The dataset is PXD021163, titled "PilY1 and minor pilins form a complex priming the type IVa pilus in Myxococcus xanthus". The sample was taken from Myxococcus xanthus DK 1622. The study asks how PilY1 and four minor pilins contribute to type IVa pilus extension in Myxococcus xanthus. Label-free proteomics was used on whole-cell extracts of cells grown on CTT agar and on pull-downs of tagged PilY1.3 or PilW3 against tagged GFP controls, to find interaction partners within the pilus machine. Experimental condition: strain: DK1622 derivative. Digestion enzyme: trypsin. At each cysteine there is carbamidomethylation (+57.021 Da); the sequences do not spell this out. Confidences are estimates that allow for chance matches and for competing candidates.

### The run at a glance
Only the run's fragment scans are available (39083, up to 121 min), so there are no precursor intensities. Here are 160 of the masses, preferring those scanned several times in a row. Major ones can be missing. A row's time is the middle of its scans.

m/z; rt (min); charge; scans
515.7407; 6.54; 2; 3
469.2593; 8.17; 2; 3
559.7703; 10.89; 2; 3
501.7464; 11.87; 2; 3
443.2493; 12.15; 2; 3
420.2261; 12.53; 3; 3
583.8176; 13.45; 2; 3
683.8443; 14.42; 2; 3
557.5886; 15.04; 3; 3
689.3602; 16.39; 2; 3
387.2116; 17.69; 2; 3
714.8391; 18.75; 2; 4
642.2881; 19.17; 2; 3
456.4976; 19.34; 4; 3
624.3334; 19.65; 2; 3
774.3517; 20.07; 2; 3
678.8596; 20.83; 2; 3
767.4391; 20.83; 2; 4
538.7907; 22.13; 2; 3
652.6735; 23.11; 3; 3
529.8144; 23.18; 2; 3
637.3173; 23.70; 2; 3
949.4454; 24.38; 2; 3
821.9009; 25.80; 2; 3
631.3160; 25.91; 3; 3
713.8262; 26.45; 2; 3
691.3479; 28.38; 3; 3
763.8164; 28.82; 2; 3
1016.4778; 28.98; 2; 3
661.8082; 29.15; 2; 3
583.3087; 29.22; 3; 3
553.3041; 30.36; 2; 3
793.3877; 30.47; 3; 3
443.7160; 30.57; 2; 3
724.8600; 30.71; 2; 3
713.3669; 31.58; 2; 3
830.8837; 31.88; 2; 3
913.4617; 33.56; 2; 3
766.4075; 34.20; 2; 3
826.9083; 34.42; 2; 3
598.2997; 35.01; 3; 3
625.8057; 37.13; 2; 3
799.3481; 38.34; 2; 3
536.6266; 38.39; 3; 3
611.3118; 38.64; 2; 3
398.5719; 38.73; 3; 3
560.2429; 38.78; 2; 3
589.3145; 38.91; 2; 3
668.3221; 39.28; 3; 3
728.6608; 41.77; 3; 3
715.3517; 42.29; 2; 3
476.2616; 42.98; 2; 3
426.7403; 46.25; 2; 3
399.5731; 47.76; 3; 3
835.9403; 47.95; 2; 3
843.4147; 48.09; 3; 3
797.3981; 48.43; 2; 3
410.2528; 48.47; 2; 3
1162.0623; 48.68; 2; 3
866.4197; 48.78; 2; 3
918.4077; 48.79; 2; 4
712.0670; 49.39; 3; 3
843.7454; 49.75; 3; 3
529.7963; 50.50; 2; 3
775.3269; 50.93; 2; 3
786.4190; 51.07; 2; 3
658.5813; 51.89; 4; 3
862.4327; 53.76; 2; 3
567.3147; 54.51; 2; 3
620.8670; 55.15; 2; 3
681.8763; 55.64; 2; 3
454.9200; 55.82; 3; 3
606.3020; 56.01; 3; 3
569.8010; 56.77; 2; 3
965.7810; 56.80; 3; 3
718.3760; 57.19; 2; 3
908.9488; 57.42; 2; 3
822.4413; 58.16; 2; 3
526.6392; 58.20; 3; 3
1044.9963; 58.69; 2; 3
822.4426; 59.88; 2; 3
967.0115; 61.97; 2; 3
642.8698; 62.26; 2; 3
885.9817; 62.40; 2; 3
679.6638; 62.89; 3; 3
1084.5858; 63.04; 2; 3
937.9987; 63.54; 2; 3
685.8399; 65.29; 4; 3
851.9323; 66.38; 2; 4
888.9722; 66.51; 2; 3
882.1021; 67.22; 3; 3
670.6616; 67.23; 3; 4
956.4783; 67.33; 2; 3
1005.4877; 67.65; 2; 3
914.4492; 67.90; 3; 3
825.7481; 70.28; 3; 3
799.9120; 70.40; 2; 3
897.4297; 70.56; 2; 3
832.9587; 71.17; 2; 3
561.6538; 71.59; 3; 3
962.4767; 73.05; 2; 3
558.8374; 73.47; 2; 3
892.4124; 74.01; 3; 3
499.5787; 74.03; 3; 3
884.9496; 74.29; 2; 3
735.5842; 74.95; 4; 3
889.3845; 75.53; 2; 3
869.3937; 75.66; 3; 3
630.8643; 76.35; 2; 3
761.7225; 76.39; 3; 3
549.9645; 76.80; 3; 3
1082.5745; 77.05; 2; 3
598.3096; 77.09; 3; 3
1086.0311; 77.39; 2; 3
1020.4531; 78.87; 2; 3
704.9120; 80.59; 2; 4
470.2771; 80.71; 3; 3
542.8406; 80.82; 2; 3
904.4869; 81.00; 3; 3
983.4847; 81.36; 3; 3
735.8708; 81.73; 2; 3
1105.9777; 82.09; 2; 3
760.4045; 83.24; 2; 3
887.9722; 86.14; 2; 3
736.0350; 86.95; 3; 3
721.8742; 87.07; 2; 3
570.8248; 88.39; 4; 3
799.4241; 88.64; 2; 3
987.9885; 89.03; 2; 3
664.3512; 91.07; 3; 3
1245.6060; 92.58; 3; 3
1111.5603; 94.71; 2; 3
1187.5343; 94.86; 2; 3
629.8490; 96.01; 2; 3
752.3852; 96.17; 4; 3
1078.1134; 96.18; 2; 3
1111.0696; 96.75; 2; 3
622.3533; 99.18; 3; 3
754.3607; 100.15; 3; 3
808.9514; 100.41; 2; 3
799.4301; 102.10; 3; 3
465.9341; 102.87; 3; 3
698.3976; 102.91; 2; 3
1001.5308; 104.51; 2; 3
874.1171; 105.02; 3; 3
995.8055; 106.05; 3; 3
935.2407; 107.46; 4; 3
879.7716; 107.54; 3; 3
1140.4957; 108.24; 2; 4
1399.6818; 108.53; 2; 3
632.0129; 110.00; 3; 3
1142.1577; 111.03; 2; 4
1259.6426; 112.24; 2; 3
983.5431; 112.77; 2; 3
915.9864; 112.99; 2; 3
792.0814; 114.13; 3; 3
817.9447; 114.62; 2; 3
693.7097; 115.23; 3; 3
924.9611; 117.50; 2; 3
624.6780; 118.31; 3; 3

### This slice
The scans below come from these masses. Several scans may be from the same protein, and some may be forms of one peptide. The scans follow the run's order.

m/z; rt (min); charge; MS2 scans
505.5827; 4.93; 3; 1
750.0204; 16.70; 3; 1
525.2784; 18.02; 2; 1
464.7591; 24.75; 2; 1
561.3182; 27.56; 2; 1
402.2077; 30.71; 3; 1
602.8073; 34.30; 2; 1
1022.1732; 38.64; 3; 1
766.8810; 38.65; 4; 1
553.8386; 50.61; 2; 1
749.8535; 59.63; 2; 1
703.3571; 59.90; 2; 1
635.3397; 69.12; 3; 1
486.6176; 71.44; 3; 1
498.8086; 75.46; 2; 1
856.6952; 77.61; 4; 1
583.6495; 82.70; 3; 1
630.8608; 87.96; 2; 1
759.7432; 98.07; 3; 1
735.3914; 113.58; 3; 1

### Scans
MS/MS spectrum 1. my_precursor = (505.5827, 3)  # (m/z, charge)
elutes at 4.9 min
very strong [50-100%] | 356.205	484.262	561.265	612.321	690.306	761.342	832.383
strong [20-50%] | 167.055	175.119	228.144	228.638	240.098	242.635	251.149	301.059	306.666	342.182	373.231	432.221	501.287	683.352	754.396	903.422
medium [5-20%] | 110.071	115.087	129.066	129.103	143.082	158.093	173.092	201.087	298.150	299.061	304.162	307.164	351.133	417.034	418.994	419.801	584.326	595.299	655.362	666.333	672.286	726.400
Annotation: 115.087 = internal-AA-CO; 143.082 = internal-AA; 158.093 = y1-NH3; 173.092 = internal-AE-CO; 175.119 = y1; 201.087 = internal-AE; 228.144 = b2; 242.635 = b4^2; 298.150 = b5-NH3^2; 304.162 = y2; 306.666 = b5^2; 342.182 = b6^2; 356.205 = b3; 432.221 = y3; 484.262 = b4; 561.265 = y4; 584.326 = a5; 595.299 = b5-NH3; 612.321 = b5; 655.362 = a6; 666.333 = b6-NH3; 683.352 = b6; 690.306 = y5; 726.400 = a7; 754.396 = b7; 761.342 = y6; 832.383 = y7; 903.422 = y8
Candidates, best first: {"RAQQQAAAEEQER": "high"}

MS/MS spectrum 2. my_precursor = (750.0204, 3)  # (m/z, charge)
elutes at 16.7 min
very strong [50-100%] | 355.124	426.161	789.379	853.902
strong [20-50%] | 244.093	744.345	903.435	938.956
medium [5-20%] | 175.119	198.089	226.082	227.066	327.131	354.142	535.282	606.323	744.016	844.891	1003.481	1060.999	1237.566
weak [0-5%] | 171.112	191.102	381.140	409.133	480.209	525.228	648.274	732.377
Annotation: 171.112 = internal-AV; 175.119 = y1; 226.082 = b2-H2O; 227.066 = b2-NH3; 244.093 = b2; 354.142 = b3-H2O; 355.124 = b3-NH3; 426.161 = b4-NH3; 525.228 = b5-NH3; 535.282 = y5; 606.323 = y6; 744.016 = precursor-H2O^3; 744.345 = precursor-NH3^3; 789.379 = y16^2; 844.891 = y17-H2O^2; 853.902 = y17^2; 903.435 = y18^2; 938.956 = y19^2; 1237.566 = y13
Candidates, best first: {"QN(deam)QAVEPSRPSSSGSEASVSSR": "medium", "QNQ(deam)AVEPSRPSSSGSEASVSSR": "very low"}

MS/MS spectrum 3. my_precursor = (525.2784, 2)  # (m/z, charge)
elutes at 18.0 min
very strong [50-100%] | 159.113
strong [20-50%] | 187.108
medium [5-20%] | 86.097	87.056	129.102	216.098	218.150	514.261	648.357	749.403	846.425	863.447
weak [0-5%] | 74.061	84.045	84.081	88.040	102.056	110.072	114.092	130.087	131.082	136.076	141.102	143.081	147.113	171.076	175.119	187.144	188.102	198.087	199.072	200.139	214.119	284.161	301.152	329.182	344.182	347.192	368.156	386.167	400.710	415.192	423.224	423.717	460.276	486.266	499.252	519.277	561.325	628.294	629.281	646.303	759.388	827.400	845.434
Annotation: 74.061 = imm(T); 84.045 = imm(E-H2O); 84.081 = imm(K-NH3); 86.097 = imm(L/I); 87.056 = imm(N); 102.056 = imm(E); 129.102 = y1-H2O; 130.087 = y1-NH3; 147.113 = y1; 159.113 = a2; 187.108 = b2; 188.102 = internal-NT-CO; 198.087 = internal-NT-H2O; 200.139 = y2-H2O; 214.119 = internal-VN; 216.098 = internal-NT; 218.150 = y2; 301.152 = b3; 329.182 = y3-H2O; 344.182 = internal-TLE; 347.192 = y3; 423.224 = y8-H2O^2; 423.717 = y8-NH3^2; 460.276 = y4; 561.325 = y5; 648.357 = y6; 749.403 = y7; 845.434 = y8-H2O; 846.425 = y8-NH3; 863.447 = y8
Candidates, best first: {"SVNTSTLEAK": "fairly high"}

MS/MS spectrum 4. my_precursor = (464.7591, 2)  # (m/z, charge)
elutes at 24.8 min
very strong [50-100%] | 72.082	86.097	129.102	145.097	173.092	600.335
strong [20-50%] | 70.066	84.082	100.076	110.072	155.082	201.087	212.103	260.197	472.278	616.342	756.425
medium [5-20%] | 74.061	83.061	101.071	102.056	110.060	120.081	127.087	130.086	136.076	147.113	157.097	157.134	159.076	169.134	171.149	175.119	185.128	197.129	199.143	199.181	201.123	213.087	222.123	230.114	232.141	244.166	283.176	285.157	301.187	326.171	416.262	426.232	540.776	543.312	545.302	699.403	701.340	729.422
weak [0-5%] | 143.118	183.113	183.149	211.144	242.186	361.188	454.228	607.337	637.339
Annotation: 70.066 = imm(P); 72.082 = imm(V); 74.061 = imm(T); 84.082 = imm(K-NH3); 86.097 = imm(L/I); 129.102 = y1-H2O; 130.086 = y1-NH3; 145.097 = a2; 147.113 = y1; 155.082 = b2-H2O; 157.097 = internal-GV; 159.076 = internal-TG; 173.092 = b2; 212.103 = b3-H2O; 213.087 = internal-PD; 230.114 = b3; 242.186 = y2-H2O; 260.197 = y2; 285.157 = internal-GVGA; 326.171 = internal-PDL; 472.278 = y4; 543.312 = y5; 600.335 = y6; 699.403 = y7; 756.425 = y8
Candidates, best first: {"ATGVGAPDLK": "high"}
Looks chimeric with: AEIAEGAIR/2 at m/z 465.26, with 175.119 = y1; 201.087 = b2; 416.262 = y4; 545.302 = y5; 616.342 = y6; 729.422 = y7

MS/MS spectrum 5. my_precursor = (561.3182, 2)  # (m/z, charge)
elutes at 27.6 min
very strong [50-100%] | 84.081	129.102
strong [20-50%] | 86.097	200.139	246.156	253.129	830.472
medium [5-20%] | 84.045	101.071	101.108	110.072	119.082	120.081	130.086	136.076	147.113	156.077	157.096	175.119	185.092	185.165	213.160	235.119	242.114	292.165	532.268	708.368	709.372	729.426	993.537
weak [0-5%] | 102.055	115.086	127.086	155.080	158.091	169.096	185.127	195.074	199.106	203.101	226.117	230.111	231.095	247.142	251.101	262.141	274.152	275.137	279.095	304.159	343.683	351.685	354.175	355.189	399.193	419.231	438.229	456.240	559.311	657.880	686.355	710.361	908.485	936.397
Annotation: 84.081 = imm(K-NH3); 86.097 = imm(L/I); 101.108 = a1; 136.076 = imm(Y); 158.091 = y1-NH3; 175.119 = y1; 246.156 = y2; 274.152 = b2-H2O; 275.137 = b2-NH3; 292.165 = b2; 729.426 = y7; 830.472 = y8; 993.537 = y9
Candidates, best first: {"KYTGLVVDAR": "high"}

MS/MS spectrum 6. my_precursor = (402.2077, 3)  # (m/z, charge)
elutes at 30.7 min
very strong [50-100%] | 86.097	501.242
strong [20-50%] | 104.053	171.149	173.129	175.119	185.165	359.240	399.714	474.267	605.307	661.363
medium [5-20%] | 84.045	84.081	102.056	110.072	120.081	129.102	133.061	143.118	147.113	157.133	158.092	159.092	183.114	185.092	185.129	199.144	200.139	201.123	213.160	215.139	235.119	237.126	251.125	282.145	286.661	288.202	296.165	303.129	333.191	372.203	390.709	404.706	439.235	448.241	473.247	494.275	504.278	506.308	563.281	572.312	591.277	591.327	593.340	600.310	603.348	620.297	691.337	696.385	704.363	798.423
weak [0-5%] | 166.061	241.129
Annotation: 84.045 = imm(E-H2O); 86.097 = imm(L/I); 102.056 = imm(E); 104.053 = imm(M); 157.133 = internal-AL-CO; 158.092 = y1-NH3; 175.119 = y1; 185.129 = internal-AL; 241.129 = b2-NH3; 251.125 = b4^2; 288.202 = y2; 359.240 = y3; 372.203 = b3; 473.247 = a4; 474.267 = y4; 501.242 = b4; 572.312 = a5; 600.310 = b5; 605.307 = y5
Candidates, best first: {"TRNEVMDALR": "high"}

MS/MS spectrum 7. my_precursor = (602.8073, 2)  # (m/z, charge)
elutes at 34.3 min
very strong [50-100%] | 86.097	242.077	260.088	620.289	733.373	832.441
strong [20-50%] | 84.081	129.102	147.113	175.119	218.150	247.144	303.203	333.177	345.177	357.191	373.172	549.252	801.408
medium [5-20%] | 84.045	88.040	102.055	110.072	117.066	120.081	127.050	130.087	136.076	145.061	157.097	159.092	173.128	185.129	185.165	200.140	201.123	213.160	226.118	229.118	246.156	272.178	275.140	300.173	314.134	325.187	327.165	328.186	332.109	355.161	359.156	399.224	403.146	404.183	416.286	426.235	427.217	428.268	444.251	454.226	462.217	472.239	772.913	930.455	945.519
Annotation: 84.045 = imm(E-H2O); 84.081 = imm(K-NH3); 86.097 = imm(L/I); 88.040 = imm(D); 102.055 = imm(E); 117.066 = a2; 127.050 = b2-H2O; 129.102 = y1-H2O; 130.087 = y1-NH3; 145.061 = b2; 147.113 = y1; 185.129 = internal-LA; 185.165 = internal-LV-CO; 200.140 = y2-H2O; 201.123 = y2-NH3; 213.160 = internal-LV; 218.150 = y2; 229.118 = internal-DL; 242.077 = b3-H2O; 260.088 = b3; 328.186 = internal-DLV; 332.109 = internal-SED; 333.177 = y3; 345.177 = a4; 355.161 = b4-H2O; 373.172 = b4; 403.146 = internal-ASED; 454.226 = b5-H2O; 462.217 = y4; 472.239 = b5; 549.252 = y5; 620.289 = y6; 733.373 = y7; 832.441 = y8; 945.519 = y9
Candidates, best first: {"GSDLVLASEDAK": "high"}

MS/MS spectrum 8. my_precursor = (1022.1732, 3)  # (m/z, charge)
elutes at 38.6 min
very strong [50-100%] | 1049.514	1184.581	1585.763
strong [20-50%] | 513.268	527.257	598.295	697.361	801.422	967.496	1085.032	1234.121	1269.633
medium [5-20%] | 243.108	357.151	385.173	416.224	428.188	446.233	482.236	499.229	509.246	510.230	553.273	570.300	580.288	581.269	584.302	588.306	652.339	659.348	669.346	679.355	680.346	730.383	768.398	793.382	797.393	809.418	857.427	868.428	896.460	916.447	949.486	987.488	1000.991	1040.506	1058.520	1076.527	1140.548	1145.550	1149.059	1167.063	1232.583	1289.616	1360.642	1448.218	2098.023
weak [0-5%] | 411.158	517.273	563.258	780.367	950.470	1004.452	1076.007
Annotation: 243.108 = internal-GGQ; 385.173 = internal-PGTE; 446.233 = y4; 509.246 = b7-H2O; 510.230 = b7-NH3; 513.268 = internal-PGTEK; 517.273 = y5; 527.257 = b7; 570.300 = y6-H2O; 580.288 = b8-H2O; 581.269 = b8-NH3; 588.306 = y6; 598.295 = b8; 659.348 = y7; 679.355 = b9-H2O; 680.346 = b9-NH3; 697.361 = b9; 730.383 = y8; 768.398 = b10; 793.382 = y18^2; 801.422 = y9; 857.427 = y19^2; 896.460 = b11; 916.447 = y10; 949.486 = b12-H2O; 950.470 = b12-NH3; 967.496 = b12; 987.488 = y11; 1000.991 = y22^2; 1040.506 = y12-H2O; 1049.514 = y23^2; 1058.520 = y12; 1076.527 = y24-NH3^2; 1085.032 = y24^2; 1140.548 = y25-NH3^2; 1145.550 = y13; 1149.059 = y25^2; 1184.581 = y26^2; 1232.583 = y14; 1234.121 = y27^2; 1269.633 = y28^2; 1289.616 = y15; 1360.642 = y16; 1585.763 = y18; 2098.023 = y23
Candidates, best first: {"VAGGGGQAVAQAPGTEKPQAGSSAADAAAAAAAER": "high"}

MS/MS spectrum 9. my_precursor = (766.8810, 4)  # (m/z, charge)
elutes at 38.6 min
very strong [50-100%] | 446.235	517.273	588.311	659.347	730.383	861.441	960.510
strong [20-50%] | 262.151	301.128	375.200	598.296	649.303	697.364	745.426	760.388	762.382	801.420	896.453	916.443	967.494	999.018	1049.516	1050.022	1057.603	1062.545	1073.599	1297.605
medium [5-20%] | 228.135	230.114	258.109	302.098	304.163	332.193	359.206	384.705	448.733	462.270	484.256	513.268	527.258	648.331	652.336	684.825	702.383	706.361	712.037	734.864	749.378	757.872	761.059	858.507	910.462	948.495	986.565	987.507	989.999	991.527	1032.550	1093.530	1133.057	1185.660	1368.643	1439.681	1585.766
Same neutral mass as scan 8, at another charge and at about the same time. Recurring here: that scan's y5, y6, y7, y8, y9, y10, y18 and y23^2.
Annotation: 228.135 = b3; 230.114 = internal-SAA; 258.109 = internal-AAD; 304.163 = y2; 375.200 = y3; 446.235 = y4; 513.268 = internal-PGTEK; 517.273 = y5; 527.258 = b7; 588.311 = y6; 598.296 = b8; 659.347 = y7; 697.364 = b9; 730.383 = y8; 762.382 = precursor-H2O^4; 801.420 = y9; 896.453 = b11; 916.443 = y10; 967.494 = b12; 1049.516 = y23^2; 1050.022 = y23^2 iso1; 1585.766 = y18
Candidates, best first: {"VAGGGGQAVAQAPGTEKPQAGSSAADAAAAAAAER": "fairly high"}

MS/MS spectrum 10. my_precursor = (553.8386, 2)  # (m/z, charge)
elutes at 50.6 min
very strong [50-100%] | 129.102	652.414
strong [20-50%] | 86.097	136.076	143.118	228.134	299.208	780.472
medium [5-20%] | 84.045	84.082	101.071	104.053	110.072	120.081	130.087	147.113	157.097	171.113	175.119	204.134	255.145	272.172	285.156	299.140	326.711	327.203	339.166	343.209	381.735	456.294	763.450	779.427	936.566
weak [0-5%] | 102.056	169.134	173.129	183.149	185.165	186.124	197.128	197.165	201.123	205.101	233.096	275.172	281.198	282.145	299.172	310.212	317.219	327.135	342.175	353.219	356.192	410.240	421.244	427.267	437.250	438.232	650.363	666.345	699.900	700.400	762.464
Annotation: 84.045 = imm(Q-NH3); 86.097 = imm(L/I); 101.071 = imm(Q); 129.102 = internal-GV-CO; 143.118 = a2; 157.097 = internal-GV; 169.134 = internal-PV-CO; 171.113 = b2; 175.119 = y1; 197.128 = internal-PV; 228.134 = b3; 255.145 = y2-NH3; 272.172 = y2; 285.156 = internal-GVQ; 299.208 = a4; 310.212 = internal-PVL; 326.711 = y6^2; 327.203 = b4; 343.209 = y3; 437.250 = b5-H2O; 438.232 = b5-NH3; 456.294 = y4; 652.414 = y6; 763.450 = y7-NH3; 780.472 = y7; 936.566 = y9
Candidates, best first: {"GLGVQPVLAPR": "high"}

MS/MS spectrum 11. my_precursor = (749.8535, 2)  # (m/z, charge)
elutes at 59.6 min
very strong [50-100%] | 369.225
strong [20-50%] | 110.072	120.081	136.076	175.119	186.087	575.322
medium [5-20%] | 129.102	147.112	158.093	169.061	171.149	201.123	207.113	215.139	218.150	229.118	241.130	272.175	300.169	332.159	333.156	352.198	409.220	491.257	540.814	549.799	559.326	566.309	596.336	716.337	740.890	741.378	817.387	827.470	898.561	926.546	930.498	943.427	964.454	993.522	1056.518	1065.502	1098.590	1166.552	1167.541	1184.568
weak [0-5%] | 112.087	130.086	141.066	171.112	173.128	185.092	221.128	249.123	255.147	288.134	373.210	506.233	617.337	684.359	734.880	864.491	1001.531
Annotation: 112.087 = imm(R-NH3); 120.081 = imm(F); 158.093 = a2; 169.061 = b2-NH3; 175.119 = y1; 186.087 = b2; 221.128 = internal-FT-CO; 249.123 = internal-FT; 255.147 = y2-NH3; 272.175 = y2; 333.156 = b3; 352.198 = y3-NH3; 369.225 = y3; 716.337 = y6; 817.387 = y7; 964.454 = y8; 1065.502 = y9; 1166.552 = y10
Candidates, best first: {"ANFTTFTMTDPPR": "high"}

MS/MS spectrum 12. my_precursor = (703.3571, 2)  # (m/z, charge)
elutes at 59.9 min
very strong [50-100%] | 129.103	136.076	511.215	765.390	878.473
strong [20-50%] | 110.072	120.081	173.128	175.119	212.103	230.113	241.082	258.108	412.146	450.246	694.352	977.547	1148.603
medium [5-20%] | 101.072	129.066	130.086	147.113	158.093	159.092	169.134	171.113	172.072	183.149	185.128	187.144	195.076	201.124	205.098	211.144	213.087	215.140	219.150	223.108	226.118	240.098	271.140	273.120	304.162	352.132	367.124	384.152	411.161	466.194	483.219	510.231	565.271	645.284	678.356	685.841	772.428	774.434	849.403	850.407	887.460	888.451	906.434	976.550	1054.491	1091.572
Annotation: 101.072 = a1; 120.081 = imm(F); 158.093 = y1-NH3; 172.072 = internal-GN; 173.128 = internal-IS-CO; 175.119 = y1; 201.124 = internal-IS; 230.113 = a2; 240.098 = b2-H2O; 241.082 = b2-NH3; 258.108 = b2; 271.140 = internal-GNV; 411.161 = b4-H2O; 412.146 = b4-NH3; 450.246 = y3; 510.231 = b5-H2O; 511.215 = b5-NH3; 565.271 = y4; 678.356 = y5; 694.352 = precursor-H2O^2; 765.390 = y6; 878.473 = y7; 977.547 = y8; 1091.572 = y9; 1148.603 = y10
Candidates, best first: {"QEGNVISLDFQR": "high"}

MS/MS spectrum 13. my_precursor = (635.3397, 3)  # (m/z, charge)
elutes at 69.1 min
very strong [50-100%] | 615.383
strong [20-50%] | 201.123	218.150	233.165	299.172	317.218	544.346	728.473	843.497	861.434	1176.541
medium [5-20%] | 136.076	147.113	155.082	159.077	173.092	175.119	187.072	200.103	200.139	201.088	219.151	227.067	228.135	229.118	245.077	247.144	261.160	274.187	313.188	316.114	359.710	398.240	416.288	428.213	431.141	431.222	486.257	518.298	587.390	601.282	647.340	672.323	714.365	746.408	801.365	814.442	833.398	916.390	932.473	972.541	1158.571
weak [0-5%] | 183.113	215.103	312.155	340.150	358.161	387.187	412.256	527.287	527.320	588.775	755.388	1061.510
Annotation: 147.113 = y1; 159.077 = internal-DA-CO; 173.092 = internal-AE-CO; 187.072 = internal-DA; 200.103 = internal-AQ; 200.139 = y2-H2O; 201.088 = internal-AE; 201.123 = y2-NH3; 215.103 = internal-VD; 218.150 = y2; 227.067 = internal-ED-H2O; 228.135 = internal-QV; 229.118 = internal-EV; 233.165 = a2; 245.077 = internal-ED; 261.160 = b2; 299.172 = internal-AQV; 313.188 = internal-IAQ; 316.114 = internal-DAE; 317.218 = y3; 340.150 = internal-EEV-H2O; 358.161 = internal-EEV; 387.187 = internal-KEE; 398.240 = internal-AQVV; 412.256 = internal-IAQV; 416.288 = y4; 428.213 = internal-DIAQ; 431.141 = internal-DAED; 431.222 = b7^2; 486.257 = internal-KEEV; 518.298 = b4; 527.320 = y5-NH3; 544.346 = y5; 588.775 = b10^2; 615.383 = y6; 647.340 = b5; 672.323 = b12-NH3^2; 728.473 = y7; 746.408 = b6; 843.497 = y8; 861.434 = b7; 932.473 = b8; 972.541 = y9; 1061.510 = b9; 1176.541 = b10
Candidates, best first: {"FLKEEVDAEDIAQVVAK": "high"}

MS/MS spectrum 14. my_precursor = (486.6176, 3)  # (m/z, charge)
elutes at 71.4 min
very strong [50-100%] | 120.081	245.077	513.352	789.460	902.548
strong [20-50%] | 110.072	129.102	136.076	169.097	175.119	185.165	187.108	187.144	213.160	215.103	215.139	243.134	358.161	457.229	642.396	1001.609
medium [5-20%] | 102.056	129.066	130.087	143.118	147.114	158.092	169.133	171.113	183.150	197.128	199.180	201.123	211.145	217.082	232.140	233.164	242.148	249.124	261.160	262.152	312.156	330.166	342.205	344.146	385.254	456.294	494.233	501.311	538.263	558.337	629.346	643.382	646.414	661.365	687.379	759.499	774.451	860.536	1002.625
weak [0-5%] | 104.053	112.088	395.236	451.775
Annotation: 102.056 = imm(E); 112.088 = imm(R-NH3); 120.081 = imm(F); 129.102 = y1-H2O; 130.087 = y1-NH3; 147.114 = y1; 187.108 = a2; 215.103 = b2; 342.205 = internal-EIV; 344.146 = b3; 358.161 = internal-DEI; 395.236 = y6^2; 451.775 = y7^2; 457.229 = b4; 501.311 = y8^2; 513.352 = y4; 642.396 = y5; 789.460 = y6; 902.548 = y7; 1001.609 = y8
Candidates, best first: {"VDEIVIFEPLRK": "high"}

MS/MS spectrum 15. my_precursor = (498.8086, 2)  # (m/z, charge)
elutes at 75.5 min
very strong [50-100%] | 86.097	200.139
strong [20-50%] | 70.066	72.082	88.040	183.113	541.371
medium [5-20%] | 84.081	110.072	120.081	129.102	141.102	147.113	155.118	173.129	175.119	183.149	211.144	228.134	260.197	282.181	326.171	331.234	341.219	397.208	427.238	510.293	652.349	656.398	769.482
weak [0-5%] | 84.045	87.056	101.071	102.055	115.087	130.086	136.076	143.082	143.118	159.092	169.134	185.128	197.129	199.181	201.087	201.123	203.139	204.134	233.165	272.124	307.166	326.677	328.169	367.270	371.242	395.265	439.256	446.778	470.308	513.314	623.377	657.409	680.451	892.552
Annotation: 70.066 = imm(P); 84.081 = imm(K-NH3); 86.097 = imm(L/I); 87.056 = a1; 88.040 = imm(D); 129.102 = y1-H2O; 130.086 = y1-NH3; 147.113 = y1; 183.149 = internal-PL-CO; 185.128 = internal-LA; 200.139 = a2; 211.144 = internal-PL; 228.134 = b2; 260.197 = y2; 282.181 = internal-PLA; 326.171 = internal-LDP; 331.234 = y3; 341.219 = b3; 395.265 = internal-PLAL; 397.208 = internal-DPLA; 439.256 = internal-LLDP; 541.371 = y5; 656.398 = y6; 769.482 = y7
Candidates, best first: {"NLLDPLALK": "high"}

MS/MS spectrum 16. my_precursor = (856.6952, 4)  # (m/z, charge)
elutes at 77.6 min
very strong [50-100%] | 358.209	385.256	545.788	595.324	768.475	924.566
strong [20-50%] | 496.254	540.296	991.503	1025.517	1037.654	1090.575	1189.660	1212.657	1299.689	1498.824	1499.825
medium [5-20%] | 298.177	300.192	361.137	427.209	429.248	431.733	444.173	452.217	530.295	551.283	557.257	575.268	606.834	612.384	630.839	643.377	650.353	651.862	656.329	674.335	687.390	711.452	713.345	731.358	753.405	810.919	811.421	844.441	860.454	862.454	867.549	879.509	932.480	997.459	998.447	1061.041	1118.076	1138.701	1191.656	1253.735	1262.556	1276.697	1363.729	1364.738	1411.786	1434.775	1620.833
Annotation: 358.209 = y4; 427.209 = b4; 429.248 = y5; 431.733 = b9^2; 452.217 = internal-PPGAE; 496.254 = b10^2; 530.295 = y6; 540.296 = b5; 545.788 = b11^2; 551.283 = internal-PPGAEV; 595.324 = b12^2; 643.377 = y7; 651.862 = b13^2; 687.390 = b14^2; 753.405 = y16^2; 810.919 = y17^2; 811.421 = y26^3; 844.441 = b9-H2O; 860.454 = y18^2; 862.454 = b9; 879.509 = y9; 932.480 = y20^2; 991.503 = b10; 1025.517 = y22^2; 1061.041 = y23^2; 1090.575 = b11; 1189.660 = y12; 1276.697 = y13; 1363.729 = y14; 1364.738 = y14 iso1; 1434.775 = y15; 1620.833 = y17
Candidates, best first: {"FAHALPPGAEVVLAGEGSVDAASSPNVHVLTAPGGK at M+1": "high"}

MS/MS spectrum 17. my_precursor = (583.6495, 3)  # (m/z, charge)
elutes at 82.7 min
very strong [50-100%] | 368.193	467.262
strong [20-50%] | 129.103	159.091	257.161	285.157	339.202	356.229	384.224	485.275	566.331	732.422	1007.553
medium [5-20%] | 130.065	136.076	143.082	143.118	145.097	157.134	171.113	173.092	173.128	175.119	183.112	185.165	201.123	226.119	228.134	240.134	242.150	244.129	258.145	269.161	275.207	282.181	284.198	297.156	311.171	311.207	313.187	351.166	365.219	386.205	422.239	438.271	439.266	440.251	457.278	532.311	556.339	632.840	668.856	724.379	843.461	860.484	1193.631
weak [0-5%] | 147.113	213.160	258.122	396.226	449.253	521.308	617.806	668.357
Annotation: 129.103 = y1-H2O; 143.082 = b2; 147.113 = y1; 159.091 = imm(W); 226.119 = b3-H2O; 242.150 = internal-AVA; 244.129 = b3; 258.145 = y5-NH3^2; 275.207 = y2; 297.156 = b4-H2O; 313.187 = internal-AVAA; 386.205 = internal-DAAK; 396.226 = b5-H2O; 457.278 = a6; 467.262 = b6-H2O; 485.275 = b6; 532.311 = y5; 632.840 = y11^2; 668.357 = y12^2; 724.379 = b8-H2O; 732.422 = y7; 843.461 = y8-NH3; 860.484 = y8; 1007.553 = y9; 1193.631 = y10
Candidates, best first: {"AATAVAAWFQSLDAAKK": "high"}

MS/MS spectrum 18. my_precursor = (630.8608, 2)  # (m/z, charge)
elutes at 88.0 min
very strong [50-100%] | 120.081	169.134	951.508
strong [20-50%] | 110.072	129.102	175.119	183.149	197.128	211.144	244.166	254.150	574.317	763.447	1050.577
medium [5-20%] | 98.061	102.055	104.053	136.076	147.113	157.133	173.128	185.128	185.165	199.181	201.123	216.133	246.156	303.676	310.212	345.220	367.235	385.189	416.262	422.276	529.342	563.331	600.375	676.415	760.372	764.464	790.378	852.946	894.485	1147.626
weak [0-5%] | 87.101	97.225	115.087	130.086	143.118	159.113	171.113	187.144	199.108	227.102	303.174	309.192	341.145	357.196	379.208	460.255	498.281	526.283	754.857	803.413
Annotation: 104.053 = imm(M); 120.081 = imm(F); 143.118 = internal-AV-CO; 169.134 = internal-PV-CO; 171.113 = internal-AV; 173.128 = internal-SL-CO; 175.119 = y1; 183.149 = a2; 197.128 = internal-PV; 201.123 = internal-SL; 211.144 = b2; 246.156 = y2; 254.150 = internal-PVG; 310.212 = b3; 367.235 = b4; 385.189 = internal-PVGM; 416.262 = y4; 563.331 = y5; 574.317 = y11^2; 676.415 = y6; 763.447 = y7; 894.485 = y8; 951.508 = y9; 1050.577 = y10; 1147.626 = y11
Candidates, best first: {"LPVGMSLFAVAR": "high"}

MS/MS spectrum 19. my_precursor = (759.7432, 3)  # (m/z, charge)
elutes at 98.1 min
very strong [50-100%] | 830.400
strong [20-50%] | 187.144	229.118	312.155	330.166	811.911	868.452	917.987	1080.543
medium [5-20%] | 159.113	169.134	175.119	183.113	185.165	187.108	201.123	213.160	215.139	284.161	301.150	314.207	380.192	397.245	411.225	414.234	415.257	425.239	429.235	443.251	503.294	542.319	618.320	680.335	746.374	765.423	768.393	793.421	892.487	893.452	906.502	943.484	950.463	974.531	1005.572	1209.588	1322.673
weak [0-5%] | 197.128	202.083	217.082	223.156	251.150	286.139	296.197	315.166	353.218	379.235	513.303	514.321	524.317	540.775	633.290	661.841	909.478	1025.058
Annotation: 175.119 = y1; 185.165 = internal-IV-CO; 187.144 = internal-TI-CO; 197.128 = internal-TI-H2O; 201.123 = a2; 202.083 = internal-SN; 213.160 = internal-IV; 215.139 = internal-TI; 217.082 = internal-DT; 223.156 = internal-HI-CO; 229.118 = b2; 251.150 = internal-HI; 296.197 = internal-TIV-H2O; 301.150 = y6-NH3^2; 312.155 = b3-H2O; 314.207 = internal-TIV; 315.166 = internal-LSN; 330.166 = b3; 380.192 = internal-LEH; 414.234 = internal-VLSN; 415.257 = a4; 425.239 = b4-H2O; 429.235 = internal-DTIV; 443.251 = b4; 503.294 = y5; 514.321 = a5; 540.775 = y10^2; 542.319 = b5; 618.320 = y6; 661.841 = y12^2; 768.393 = y14^2; 811.911 = y15^2; 830.400 = y8; 868.452 = y16^2; 909.478 = y17-NH3^2; 917.987 = y17^2; 943.484 = y9; 974.531 = y18^2; 1025.058 = y19^2; 1080.543 = y10; 1209.588 = y11; 1322.673 = y12
Candidates, best first: {"LDTIVLSNVLEHIPDDASAVR": "high"}

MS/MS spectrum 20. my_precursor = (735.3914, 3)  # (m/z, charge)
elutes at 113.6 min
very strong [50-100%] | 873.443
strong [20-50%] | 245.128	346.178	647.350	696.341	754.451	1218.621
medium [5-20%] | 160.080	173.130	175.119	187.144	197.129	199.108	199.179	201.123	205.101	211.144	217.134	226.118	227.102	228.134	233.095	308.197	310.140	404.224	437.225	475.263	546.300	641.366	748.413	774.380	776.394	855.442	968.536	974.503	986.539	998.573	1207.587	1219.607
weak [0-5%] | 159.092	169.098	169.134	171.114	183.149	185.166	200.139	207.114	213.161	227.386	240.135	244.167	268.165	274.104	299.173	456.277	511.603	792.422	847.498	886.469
Annotation: 171.114 = internal-TP-CO; 173.130 = internal-LS-CO; 175.119 = y1; 183.149 = internal-PL-CO; 185.166 = internal-VL-CO; 199.108 = internal-TP; 201.123 = internal-LS; 205.101 = a2; 211.144 = internal-PL; 213.161 = internal-VL; 227.102 = internal-PE; 233.095 = b2; 245.128 = y2-NH3; 308.197 = internal-PPL; 346.178 = internal-PFT; 404.224 = y4; 437.225 = y9^2; 475.263 = y5; 546.300 = y6; 641.366 = internal-PPLSFV; 647.350 = y7; 774.380 = b7; 776.394 = y8; 855.442 = b8-H2O; 873.443 = b8; 968.536 = b9-H2O; 974.503 = y10; 986.539 = b9; 1218.621 = y12
Candidates, best first: {"MTPPLSFVLPFTPETAAAASR": "fairly high"}

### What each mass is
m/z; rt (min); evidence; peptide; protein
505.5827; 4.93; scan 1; RAQQQAAAEEQER; AMIN domain-containing protein (Q1D8U9)
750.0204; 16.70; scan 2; QN(deam)QAVEPSRPSSSGSEASVSSR (uncertain); AMIN domain-containing protein (Q1D8U9)
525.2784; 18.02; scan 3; SVNTSTLEAK; -
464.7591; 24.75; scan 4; ATGVGAPDLK; Uncharacterized protein (Q1D6E7)
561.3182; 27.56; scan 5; KYTGLVVDAR; Uncharacterized protein (Q1D6E7)
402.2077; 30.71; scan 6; TRNEVMDALR; clpB
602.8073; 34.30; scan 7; GSDLVLASEDAK; Uncharacterized protein (Q1D6E7)
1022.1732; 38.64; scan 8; VAGGGGQAVAQAPGTEKPQAGSSAADAAAAAAAER; AMIN domain-containing protein (Q1D8U9)
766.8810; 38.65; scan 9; VAGGGGQAVAQAPGTEKPQAGSSAADAAAAAAAER; AMIN domain-containing protein (Q1D8U9)
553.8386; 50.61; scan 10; GLGVQPVLAPR; Uncharacterized protein (Q1D6E7)
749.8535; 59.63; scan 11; ANFTTFTMTDPPR; AMIN domain-containing protein (Q1D8U9)
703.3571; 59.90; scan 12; QEGNVISLDFQR; AMIN domain-containing protein (Q1D8U9)
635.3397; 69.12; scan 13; FLKEEVDAEDIAQVVAK; clpB
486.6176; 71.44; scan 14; VDEIVIFEPLRK; clpB
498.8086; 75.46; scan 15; NLLDPLALK; clpB
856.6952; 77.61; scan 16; FAHALPPGAEVVLAGEGSVDAASSPNVHVLTAPGGK at M+1; Pristinamycin I synthase 3 (Q1DDI9)
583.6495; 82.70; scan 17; AATAVAAWFQSLDAAKK; Uncharacterized protein (Q1D6E7)
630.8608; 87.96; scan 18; LPVGMSLFAVAR; Pristinamycin I synthase 3 (Q1DDI9)
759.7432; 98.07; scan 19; LDTIVLSNVLEHIPDDASAVR; Pristinamycin I synthase 3 (Q1DDI9)
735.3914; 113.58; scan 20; MTPPLSFVLPFTPETAAAASR; Pristinamycin I synthase 3 (Q1DDI9)

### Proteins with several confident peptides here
- Scans 1, 2, 8, 9, 11 and 12: 5 peptides of AMIN domain-containing protein (MXAN_2707, Q1D8U9). These scans cover residues 69-81, 146-180, 299-311, 371-392 and 484-495 of its 498 residues.
- Scans 4, 5, 7, 10 and 17: 5 peptides of Uncharacterized protein (MXAN_3586, Q1D6E7). These scans cover residues 87-96, 201-221, 242-258 and 276-287 of its 307 residues.
- Scans 6, 13, 14 and 15: 4 peptides of Chaperone protein ClpB (clpB, Q1D277). These scans cover residues 528-544, 741-750, 761-772 and 828-836 of its 874 residues.
- Scans 16, 18, 19 and 20: 4 peptides of Pristinamycin I synthase 3 (MXAN_1023, Q1DDI9). These scans cover residues 1-57, 309-329 and 431-442 of its 448 residues.